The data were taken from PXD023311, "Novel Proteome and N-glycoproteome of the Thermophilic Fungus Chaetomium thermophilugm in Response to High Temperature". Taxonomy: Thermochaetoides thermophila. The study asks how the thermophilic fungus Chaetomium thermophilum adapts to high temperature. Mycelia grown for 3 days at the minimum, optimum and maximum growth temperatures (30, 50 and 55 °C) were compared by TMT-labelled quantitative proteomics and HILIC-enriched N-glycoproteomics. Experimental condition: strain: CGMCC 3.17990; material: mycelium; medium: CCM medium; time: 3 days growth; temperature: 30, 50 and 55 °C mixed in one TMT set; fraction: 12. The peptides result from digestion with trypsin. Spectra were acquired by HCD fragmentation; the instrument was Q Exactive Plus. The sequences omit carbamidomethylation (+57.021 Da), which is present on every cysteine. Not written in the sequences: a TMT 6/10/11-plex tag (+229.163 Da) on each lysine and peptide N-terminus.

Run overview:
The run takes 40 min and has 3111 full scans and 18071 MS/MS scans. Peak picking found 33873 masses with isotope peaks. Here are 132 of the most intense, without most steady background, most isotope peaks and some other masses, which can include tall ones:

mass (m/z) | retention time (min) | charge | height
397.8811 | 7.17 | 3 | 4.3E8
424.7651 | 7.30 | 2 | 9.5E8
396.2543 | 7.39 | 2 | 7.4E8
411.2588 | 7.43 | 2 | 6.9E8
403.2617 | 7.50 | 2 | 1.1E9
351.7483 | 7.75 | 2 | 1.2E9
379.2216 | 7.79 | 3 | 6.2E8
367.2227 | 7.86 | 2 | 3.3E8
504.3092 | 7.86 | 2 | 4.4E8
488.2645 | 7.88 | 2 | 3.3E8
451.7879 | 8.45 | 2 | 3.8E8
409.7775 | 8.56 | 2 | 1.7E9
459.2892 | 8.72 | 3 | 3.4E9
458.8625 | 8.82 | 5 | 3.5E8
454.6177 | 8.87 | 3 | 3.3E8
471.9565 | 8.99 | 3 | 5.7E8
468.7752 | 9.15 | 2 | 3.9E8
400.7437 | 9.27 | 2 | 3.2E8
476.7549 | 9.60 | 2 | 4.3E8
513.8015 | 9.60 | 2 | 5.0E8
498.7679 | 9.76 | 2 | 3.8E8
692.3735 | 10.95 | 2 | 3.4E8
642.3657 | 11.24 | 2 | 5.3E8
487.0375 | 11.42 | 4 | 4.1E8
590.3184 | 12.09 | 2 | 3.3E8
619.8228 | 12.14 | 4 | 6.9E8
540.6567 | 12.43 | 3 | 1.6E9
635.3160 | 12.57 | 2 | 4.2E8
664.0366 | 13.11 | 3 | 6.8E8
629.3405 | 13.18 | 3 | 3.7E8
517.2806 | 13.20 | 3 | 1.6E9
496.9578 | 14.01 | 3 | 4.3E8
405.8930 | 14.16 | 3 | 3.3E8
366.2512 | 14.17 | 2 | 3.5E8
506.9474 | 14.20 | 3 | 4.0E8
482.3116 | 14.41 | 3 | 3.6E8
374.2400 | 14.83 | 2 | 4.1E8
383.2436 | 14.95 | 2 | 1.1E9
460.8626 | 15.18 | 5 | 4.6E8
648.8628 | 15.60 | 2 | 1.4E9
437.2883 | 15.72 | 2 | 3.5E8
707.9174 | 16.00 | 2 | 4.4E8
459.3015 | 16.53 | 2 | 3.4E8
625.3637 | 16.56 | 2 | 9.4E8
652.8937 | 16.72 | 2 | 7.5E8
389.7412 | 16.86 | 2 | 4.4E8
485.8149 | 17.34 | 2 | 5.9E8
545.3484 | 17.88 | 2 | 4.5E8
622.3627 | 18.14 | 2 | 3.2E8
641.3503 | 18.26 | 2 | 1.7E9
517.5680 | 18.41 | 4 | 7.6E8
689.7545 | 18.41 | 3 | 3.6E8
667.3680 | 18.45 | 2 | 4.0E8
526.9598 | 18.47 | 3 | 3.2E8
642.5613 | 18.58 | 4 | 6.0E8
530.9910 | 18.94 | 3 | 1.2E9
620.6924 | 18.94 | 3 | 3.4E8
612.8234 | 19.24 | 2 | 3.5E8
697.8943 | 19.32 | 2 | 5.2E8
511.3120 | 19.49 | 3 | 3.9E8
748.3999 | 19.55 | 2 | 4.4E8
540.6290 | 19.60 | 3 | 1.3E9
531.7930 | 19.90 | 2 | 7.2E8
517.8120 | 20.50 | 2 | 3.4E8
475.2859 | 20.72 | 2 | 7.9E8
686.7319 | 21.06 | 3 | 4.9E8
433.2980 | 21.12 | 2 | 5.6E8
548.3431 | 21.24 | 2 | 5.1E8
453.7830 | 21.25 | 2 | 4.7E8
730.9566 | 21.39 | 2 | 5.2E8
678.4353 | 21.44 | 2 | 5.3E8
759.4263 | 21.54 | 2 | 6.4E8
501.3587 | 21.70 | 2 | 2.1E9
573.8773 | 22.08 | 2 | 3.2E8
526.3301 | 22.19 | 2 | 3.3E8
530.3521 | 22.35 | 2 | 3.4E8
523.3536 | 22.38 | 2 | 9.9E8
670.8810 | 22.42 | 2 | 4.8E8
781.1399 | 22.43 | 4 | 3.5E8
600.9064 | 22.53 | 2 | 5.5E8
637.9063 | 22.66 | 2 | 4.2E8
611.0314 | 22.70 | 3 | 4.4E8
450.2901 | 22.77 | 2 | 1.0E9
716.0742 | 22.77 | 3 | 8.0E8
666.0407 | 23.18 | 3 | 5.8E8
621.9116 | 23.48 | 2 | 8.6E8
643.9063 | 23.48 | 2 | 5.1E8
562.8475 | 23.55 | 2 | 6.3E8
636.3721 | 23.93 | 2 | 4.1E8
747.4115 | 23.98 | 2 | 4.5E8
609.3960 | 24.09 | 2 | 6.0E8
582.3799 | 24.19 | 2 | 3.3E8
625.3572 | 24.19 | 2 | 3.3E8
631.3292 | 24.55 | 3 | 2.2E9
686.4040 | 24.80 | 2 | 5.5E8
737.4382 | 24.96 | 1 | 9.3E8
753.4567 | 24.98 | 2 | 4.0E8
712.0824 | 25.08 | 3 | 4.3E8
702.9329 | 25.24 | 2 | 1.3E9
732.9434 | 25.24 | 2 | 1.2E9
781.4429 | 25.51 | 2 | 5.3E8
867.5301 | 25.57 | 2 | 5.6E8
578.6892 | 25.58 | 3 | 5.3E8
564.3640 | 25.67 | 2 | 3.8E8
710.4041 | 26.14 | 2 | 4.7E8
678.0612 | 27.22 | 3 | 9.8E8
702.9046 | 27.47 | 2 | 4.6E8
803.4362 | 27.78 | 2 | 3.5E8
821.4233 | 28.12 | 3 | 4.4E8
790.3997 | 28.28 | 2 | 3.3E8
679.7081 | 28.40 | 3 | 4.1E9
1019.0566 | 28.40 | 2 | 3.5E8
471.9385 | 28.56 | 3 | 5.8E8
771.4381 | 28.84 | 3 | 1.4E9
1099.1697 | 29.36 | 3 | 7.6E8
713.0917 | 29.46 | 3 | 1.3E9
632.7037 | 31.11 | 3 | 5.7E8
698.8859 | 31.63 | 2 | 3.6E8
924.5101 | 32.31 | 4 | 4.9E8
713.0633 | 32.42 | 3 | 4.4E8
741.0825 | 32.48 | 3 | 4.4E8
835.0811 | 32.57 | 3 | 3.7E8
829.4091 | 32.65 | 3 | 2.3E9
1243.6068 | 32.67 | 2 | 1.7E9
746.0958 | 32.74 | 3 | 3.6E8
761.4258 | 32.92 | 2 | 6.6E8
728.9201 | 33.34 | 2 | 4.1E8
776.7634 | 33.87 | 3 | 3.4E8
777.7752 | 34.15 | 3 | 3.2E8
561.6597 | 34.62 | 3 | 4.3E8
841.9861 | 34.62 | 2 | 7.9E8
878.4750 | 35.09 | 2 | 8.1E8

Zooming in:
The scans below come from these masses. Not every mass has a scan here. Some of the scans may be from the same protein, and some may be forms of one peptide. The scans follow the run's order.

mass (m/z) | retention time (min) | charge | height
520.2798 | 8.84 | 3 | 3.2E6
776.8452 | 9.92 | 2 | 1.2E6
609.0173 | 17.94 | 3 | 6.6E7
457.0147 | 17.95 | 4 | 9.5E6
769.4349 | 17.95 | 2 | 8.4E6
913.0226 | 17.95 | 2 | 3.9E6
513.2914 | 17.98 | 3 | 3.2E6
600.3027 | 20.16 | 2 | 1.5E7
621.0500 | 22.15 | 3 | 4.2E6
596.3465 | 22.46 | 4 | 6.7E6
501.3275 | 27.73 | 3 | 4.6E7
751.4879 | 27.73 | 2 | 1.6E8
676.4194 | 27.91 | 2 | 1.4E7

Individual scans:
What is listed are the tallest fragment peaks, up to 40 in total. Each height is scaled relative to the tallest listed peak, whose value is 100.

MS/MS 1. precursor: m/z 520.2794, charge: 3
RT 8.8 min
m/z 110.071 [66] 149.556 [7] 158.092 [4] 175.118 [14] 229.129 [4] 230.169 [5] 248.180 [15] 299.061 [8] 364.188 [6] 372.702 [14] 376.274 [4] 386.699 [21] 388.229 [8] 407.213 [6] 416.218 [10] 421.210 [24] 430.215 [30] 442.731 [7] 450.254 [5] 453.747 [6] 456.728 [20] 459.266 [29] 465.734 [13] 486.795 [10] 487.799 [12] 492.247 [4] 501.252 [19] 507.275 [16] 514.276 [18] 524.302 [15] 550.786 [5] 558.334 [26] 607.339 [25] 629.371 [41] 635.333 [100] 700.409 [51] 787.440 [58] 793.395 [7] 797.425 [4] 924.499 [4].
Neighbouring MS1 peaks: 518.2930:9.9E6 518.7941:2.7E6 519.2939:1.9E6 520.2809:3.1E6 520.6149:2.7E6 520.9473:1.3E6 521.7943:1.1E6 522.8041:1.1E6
Proposed sequence: GYGQHSAAVAAAAR (prob. 0.99)
Protein: Serine/threonine-protein kinase-like protein (CTHT_0055480, G0SC09, Chaetomium thermophilum)
Explained peaks: 635.333: b4, 110.071: H immonium, 787.440: y9, 700.409: y8, 629.371: y7, 430.215: b6++, 459.266: y5, 558.334: y6, 607.339: a4, 421.210: b6-H2O++, 386.699: b5++, 456.728: b7-H2O++, 501.252: b8++, 514.276: precursor-H2O+++, 507.275: b3, 175.118: y1, 465.734: b7++, 388.229: y4, 453.747: y10-H2O++, 230.169: intact tag, 450.254: b2, 550.786: b9++, 924.499: y10, 492.247: b8-H2O++, 158.092: y1-NH3, 229.129: y2-NH3

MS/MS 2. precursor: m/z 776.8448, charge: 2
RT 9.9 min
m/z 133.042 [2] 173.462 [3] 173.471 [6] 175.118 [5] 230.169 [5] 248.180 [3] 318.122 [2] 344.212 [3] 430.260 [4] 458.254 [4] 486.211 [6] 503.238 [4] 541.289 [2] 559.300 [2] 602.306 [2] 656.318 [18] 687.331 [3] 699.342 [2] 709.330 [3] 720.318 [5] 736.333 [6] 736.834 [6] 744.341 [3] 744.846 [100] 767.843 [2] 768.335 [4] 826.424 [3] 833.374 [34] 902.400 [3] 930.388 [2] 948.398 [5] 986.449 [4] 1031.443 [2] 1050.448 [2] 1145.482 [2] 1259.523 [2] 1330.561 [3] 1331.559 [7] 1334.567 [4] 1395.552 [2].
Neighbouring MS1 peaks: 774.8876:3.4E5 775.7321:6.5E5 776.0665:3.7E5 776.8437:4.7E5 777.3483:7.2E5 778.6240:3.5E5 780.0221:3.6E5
Proposed sequence: NNM(ox)N(deam)GLCPACR (prob. 0.99)
Protein: General negative regulator of transcription subunit 4 (CTHT_0043390, G0S8U0, Chaetomium thermophilum)
Explained peaks: 744.846: precursor-CH4SO++, 833.374: y7, 656.318: b4-CH4SO, 486.211: y4-NH3, 230.169: intact tag, 720.318: b4, 175.118: y1, 948.398: y8, 986.449: b7-CH4SO, 430.260: a2, 458.254: b2, 503.238: y4, 768.335: precursor-NH3++, 826.424: b6-CH4SO, 344.212: b1, 1050.448: b7, 541.289: b3-CH4SO, 318.122: y2-NH3, 1145.482: y10-CH4SO, 133.042: C(cam) immonium, 767.843: precursor-H2O++

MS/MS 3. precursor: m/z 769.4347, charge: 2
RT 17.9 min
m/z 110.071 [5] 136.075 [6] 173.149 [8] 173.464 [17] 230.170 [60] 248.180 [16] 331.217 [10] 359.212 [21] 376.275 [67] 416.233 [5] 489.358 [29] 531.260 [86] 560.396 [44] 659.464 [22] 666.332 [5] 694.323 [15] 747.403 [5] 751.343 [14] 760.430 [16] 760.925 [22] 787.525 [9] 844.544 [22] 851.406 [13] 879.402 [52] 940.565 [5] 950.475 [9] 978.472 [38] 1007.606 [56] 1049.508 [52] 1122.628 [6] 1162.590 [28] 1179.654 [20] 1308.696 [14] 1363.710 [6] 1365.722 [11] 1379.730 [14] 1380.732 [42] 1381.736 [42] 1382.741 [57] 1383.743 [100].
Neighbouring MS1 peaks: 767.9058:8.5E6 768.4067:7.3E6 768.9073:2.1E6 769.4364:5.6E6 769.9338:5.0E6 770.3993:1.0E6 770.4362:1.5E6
Proposed sequence: EGDYGQVAIK (prob. 0.99)
Protein: Serine/threonine-protein kinase-like protein (CTHT_0055480, G0SC09, Chaetomium thermophilum)
Explained peaks: 531.260: b3, 376.275: y1, 230.170: intact tag, 1007.606: y7, 879.402: b6, 1049.508: b8, 560.396: y3, 978.472: b7, 489.358: y2, 1162.590: b9, 760.925: precursor-NH3++, 844.544: y6, 659.464: y4, 359.212: b1, 1179.654: y9, 760.430: precursor-H2O++, 694.323: b4, 751.343: b5, 851.406: a6, 331.217: a1, 950.475: a7, 787.525: y5, 1122.628: y8, 136.075: Y immonium, 666.332: a4, 416.233: b2

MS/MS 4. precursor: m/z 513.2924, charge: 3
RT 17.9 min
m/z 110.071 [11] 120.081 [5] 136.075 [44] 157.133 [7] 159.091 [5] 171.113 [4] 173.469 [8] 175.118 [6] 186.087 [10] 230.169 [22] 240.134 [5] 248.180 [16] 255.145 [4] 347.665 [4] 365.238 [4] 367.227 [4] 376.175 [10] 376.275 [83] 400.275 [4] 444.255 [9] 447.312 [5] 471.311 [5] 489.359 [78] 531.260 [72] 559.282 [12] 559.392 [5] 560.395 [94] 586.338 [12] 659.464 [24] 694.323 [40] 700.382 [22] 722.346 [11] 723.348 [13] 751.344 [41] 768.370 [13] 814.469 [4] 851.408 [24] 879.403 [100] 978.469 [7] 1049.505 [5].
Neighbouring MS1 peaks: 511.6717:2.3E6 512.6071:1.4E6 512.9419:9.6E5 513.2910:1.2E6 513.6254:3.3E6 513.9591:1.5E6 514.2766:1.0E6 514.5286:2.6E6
The same neutral mass as scan 3, in a different charge state and at about the same time. The peaks in common include that scan's b5, b6, b7, b8, y1, y2, y3 and y4.
Proposed sequence: EGDYGQVAIK (prob. 0.99)
Protein: Serine/threonine-protein kinase-like protein (CTHT_0055480, G0SC09, Chaetomium thermophilum)
Explained peaks: 879.403: b6, 560.395: y3, 376.275: y1, 489.359: y2, 531.260: b3, 136.075: Y immonium, 751.344: b5, 694.323: b4, 659.464: y4, 851.408: a6, 230.169: intact tag, 723.348: a5, 186.087: GQ internal, 978.469: b7, 1049.505: b8, 171.113: VA internal

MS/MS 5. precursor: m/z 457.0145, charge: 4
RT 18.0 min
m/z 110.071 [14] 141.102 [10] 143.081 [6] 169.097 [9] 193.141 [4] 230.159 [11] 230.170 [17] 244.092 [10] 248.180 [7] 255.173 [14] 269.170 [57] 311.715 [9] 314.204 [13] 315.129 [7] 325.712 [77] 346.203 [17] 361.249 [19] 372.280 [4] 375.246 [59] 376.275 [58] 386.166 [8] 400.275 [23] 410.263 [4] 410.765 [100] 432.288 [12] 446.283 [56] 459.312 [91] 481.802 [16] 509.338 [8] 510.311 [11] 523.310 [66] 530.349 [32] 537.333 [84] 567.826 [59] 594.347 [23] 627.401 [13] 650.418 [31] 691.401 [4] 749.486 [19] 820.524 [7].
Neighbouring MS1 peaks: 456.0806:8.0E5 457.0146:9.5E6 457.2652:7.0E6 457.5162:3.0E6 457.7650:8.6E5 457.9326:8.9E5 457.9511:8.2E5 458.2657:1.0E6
Proposed sequence: GLHLVAAAGDPAM(ox)K (prob. 0.99)
Protein: homogentisate 1,2-dioxygenase (CTHT_0044520, G0S946, Chaetomium thermophilum)
Explained peaks: 410.765: b6++, 459.312: y2-CH4SO, 537.333: b3, 325.712: b4++, 523.310: y2, 375.246: b5++, 567.826: b10++, 376.275: y1, 269.170: b3++, 446.283: b7++, 530.349: y3-CH4SO, 650.418: b4, 594.347: y3, 400.275: b2, 749.486: b5, 346.203: y4++, 230.170: intact tag, 481.802: b8++, 110.071: H immonium, 627.401: y4-CH4SO, 314.204: y4-CH4SO++, 510.311: b9++, 141.102: PA-CO internal, 244.092: AGD internal, 169.097: PA internal, 509.338: a3, 315.129: AAGD internal, 820.524: b6, 143.081: AA internal, 372.280: a2, 691.401: y4

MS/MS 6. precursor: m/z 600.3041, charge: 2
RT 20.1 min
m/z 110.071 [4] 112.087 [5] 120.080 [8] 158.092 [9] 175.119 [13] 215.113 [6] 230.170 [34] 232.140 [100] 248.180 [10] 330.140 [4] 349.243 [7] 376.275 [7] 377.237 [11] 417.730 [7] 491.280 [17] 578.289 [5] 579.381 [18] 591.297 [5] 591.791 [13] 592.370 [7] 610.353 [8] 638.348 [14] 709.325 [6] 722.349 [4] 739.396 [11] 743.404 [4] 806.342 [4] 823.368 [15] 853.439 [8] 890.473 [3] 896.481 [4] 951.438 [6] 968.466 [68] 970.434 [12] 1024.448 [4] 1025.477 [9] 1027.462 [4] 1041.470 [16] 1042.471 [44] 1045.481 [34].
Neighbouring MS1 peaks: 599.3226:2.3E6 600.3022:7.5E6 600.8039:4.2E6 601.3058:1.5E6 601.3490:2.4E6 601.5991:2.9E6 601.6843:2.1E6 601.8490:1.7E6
Proposed sequence: FNFTNDGR (prob. 0.99)
Protein: General negative regulator of transcription subunit 4 (CTHT_0043390, G0S8U0, Chaetomium thermophilum)
Explained peaks: 232.140: y2, 968.466: b6, 230.170: intact tag, 491.280: b2, 823.368: y7, 638.348: b3, 175.119: y1, 591.791: precursor-NH3++, 739.396: b4, 377.237: b1, 158.092: y1-NH3, 1025.477: b7, 853.439: b5, 120.080: F immonium, 610.353: a3, 349.243: a1, 709.325: y6, 215.113: y2-NH3, 951.438: b6-NH3, 591.297: precursor-H2O++, 112.087: R-NH3 immonium, 806.342: y7-NH3, 330.140: y3-NH3

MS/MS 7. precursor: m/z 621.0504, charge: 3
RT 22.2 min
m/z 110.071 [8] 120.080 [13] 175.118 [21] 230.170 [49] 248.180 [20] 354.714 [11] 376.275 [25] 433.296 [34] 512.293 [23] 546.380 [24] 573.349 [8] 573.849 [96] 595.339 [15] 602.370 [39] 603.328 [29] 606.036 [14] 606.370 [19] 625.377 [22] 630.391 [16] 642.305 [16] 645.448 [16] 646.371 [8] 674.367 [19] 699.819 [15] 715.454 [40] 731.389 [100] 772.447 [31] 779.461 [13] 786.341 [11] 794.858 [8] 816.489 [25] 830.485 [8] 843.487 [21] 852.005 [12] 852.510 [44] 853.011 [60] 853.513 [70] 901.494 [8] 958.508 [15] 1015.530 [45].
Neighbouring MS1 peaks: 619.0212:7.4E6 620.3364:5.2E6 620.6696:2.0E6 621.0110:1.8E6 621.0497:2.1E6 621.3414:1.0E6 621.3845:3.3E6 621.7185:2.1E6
Proposed sequence: PVTKFDIPEK (prob. 0.90)
Protein: homogentisate 1,2-dioxygenase (CTHT_0044520, G0S946, Chaetomium thermophilum)
Explained peaks: 573.849: b6++, 230.170: intact tag, 715.454: y4, 602.370: y3, 376.275: y1, 630.391: b7++, 120.080: F immonium, 830.485: y5

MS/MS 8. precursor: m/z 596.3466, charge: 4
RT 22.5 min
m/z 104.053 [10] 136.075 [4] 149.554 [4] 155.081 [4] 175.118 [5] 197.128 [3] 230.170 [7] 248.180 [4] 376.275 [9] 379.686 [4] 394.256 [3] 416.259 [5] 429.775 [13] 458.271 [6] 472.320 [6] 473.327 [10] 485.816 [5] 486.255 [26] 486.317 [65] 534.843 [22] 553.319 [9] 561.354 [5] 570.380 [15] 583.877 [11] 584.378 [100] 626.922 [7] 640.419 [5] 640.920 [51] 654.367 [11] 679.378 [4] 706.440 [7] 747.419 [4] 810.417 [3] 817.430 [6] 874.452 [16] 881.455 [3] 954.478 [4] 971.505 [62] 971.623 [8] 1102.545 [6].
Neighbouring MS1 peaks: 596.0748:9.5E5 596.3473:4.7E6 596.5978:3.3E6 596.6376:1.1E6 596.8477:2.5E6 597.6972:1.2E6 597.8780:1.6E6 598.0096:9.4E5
Proposed sequence: AKEALPVLMPGYTHLQR (prob. 0.99)
Protein: argininosuccinate lyase (CTHT_0047460, G0S9W9, Chaetomium thermophilum)
Explained peaks: 584.378: b7++, 486.317: b5++, 971.505: y8, 640.920: b8++, 486.255: y8++, 534.843: b6++, 874.452: y7, 429.775: b4++, 654.367: y5, 104.053: M immonium, 553.319: y4, 971.623: b5, 230.170: intact tag, 706.440: b9++, 1102.545: y9, 817.430: y6, 175.118: y1, 416.259: y3, 155.081: PG internal, 136.075: Y immonium, 954.478: y8-NH3, 197.128: PV internal, 394.256: b3++

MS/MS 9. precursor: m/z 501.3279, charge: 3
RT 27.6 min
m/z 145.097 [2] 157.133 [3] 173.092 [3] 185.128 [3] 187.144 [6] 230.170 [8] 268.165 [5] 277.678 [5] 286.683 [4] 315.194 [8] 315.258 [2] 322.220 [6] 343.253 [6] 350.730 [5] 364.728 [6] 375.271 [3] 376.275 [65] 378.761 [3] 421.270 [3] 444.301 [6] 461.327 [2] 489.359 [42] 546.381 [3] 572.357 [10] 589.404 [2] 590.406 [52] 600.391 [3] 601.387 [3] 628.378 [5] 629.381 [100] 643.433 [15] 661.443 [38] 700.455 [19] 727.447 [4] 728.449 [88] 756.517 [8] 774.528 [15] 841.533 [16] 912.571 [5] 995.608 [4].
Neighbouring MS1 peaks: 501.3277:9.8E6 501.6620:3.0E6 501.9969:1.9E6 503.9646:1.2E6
Proposed sequence: ITQGVLATLK (prob. 0.99)
Protein: argininosuccinate lyase (CTHT_0047460, G0S9W9, Chaetomium thermophilum)
Explained peaks: 629.381: b4, 728.449: b5, 376.275: y1, 590.406: y3, 489.359: y2, 661.443: y4, 700.455: a5, 841.533: b6, 643.433: y4-H2O, 774.528: y5, 572.357: b3, 756.517: y5-H2O, 230.170: intact tag, 343.253: b1, 322.220: y4-H2O++, 444.301: b2, 912.571: b7, 995.608: b8-H2O, 185.128: LA internal, 601.387: a4, 378.761: y5-H2O++, 157.133: LA-CO internal, 173.092: AT internal, 315.258: a1, 145.097: AT-CO internal

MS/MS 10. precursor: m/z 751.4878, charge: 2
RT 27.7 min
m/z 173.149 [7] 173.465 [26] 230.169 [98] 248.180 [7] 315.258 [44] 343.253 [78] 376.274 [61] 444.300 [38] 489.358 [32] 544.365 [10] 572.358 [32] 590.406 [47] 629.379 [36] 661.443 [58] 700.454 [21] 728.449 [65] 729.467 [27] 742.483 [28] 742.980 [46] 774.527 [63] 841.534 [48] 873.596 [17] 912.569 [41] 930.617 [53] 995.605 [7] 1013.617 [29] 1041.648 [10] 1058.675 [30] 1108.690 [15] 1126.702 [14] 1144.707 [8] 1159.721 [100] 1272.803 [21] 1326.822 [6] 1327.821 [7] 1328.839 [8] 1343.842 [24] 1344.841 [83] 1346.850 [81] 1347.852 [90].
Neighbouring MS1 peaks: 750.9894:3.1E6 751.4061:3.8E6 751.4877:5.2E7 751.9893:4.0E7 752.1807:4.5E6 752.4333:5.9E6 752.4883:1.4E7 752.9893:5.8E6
The same neutral mass as scan 9, in a different charge state and at about the same time. Shared peaks include that scan's b5, b6, b7, y1, y2, y3, y4 and y5.
Proposed sequence: ITQGVLATLK (prob. 0.99)
Protein: argininosuccinate lyase (CTHT_0047460, G0S9W9, Chaetomium thermophilum)
Explained peaks: 1159.721: y9, 230.169: intact tag, 343.253: b1, 728.449: b5, 774.527: y5, 376.274: y1, 661.443: y4, 930.617: y7, 841.534: b6, 590.406: y3, 742.980: precursor-NH3++, 315.258: a1, 912.569: b7, 444.300: b2, 629.379: b4, 572.358: b3, 489.358: y2, 1058.675: y8, 1013.617: b8, 742.483: precursor-H2O++, 700.454: a5, 873.596: y6, 1108.690: b9-H2O, 1126.702: b9, 544.365: a3, 1041.648: y8-NH3, 995.605: b8-H2O

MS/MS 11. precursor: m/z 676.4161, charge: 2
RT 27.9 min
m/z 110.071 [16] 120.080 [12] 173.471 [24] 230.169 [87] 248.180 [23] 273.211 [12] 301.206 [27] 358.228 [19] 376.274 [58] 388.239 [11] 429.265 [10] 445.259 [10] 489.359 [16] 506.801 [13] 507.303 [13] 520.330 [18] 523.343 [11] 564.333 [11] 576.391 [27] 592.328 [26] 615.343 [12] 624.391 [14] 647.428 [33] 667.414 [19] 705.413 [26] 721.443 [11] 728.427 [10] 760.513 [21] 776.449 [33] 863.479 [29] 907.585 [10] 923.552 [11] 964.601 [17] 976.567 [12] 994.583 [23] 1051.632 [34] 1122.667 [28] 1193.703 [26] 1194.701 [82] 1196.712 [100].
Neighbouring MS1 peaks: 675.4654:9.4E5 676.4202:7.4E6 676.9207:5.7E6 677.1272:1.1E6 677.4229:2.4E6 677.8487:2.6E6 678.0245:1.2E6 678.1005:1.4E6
Proposed sequence: ASGFLASLK (prob. 0.99)
Protein: argininosuccinate lyase (CTHT_0047460, G0S9W9, Chaetomium thermophilum)
Explained peaks: 230.169: intact tag, 376.274: y1, 1051.632: y8, 647.428: y4, 776.449: b6, 863.479: b7, 576.391: y3, 301.206: b1, 705.413: b5, 592.328: b4, 760.513: y5, 667.414: precursor-H2O++, 964.601: y7, 489.359: y2, 120.080: F immonium, 976.567: b8, 273.211: a1, 388.239: b2, 564.333: a4, 445.259: b3, 907.585: y6

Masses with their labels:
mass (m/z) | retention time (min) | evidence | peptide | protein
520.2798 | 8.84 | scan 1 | GYGQHSAAVAAAAR | Serine/threonine-protein kinase-like protein (G0SC09)
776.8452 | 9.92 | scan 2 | NNM(ox)N(deam)GLCPACR | General negative regulator of transcription subunit 4 (G0S8U0)
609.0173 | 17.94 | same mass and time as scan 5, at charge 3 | GLHLVAAAGDPAM(ox)K | homogentisate 1,2-dioxygenase (G0S946)
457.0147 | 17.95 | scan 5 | GLHLVAAAGDPAM(ox)K | homogentisate 1,2-dioxygenase (G0S946)
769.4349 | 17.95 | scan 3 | EGDYGQVAIK | Serine/threonine-protein kinase-like protein (G0SC09)
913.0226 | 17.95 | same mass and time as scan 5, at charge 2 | GLHLVAAAGDPAM(ox)K | homogentisate 1,2-dioxygenase (G0S946)
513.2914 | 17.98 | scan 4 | EGDYGQVAIK | Serine/threonine-protein kinase-like protein (G0SC09)
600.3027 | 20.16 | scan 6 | FNFTNDGR | General negative regulator of transcription subunit 4 (G0S8U0)
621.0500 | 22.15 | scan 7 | PVTKFDIPEK | homogentisate 1,2-dioxygenase (G0S946)
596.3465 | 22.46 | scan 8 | AKEALPVLMPGYTHLQR | argininosuccinate lyase (G0S9W9)
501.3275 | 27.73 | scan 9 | ITQGVLATLK | argininosuccinate lyase (G0S9W9)
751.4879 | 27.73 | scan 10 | ITQGVLATLK | argininosuccinate lyase (G0S9W9)
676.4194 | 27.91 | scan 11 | ASGFLASLK | argininosuccinate lyase (G0S9W9)

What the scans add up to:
- Scans 1, 3 and 4: 2 peptides of Serine/threonine-protein kinase-like protein (CTHT_0055480, G0SC09, Chaetomium thermophilum). These scans cover residues 102-111 and 529-542 of its 583 residues.
- Scans 2 and 6: 2 peptides of General negative regulator of transcription subunit 4 (CTHT_0043390, G0S8U0, Chaetomium thermophilum). These scans cover residues 50-60 and 554-561 of its 1709 residues.
- Scans 5 and 7: 2 peptides of homogentisate 1,2-dioxygenase (CTHT_0044520, G0S946, Chaetomium thermophilum). These scans cover residues 2-11 and 125-138 of its 471 residues.
- Scans 8, 9, 10 and 11: 3 peptides of argininosuccinate lyase (CTHT_0047460, G0S9W9, Chaetomium thermophilum). These scans cover residues 154-170, 314-322 and 352-361 of its 471 residues.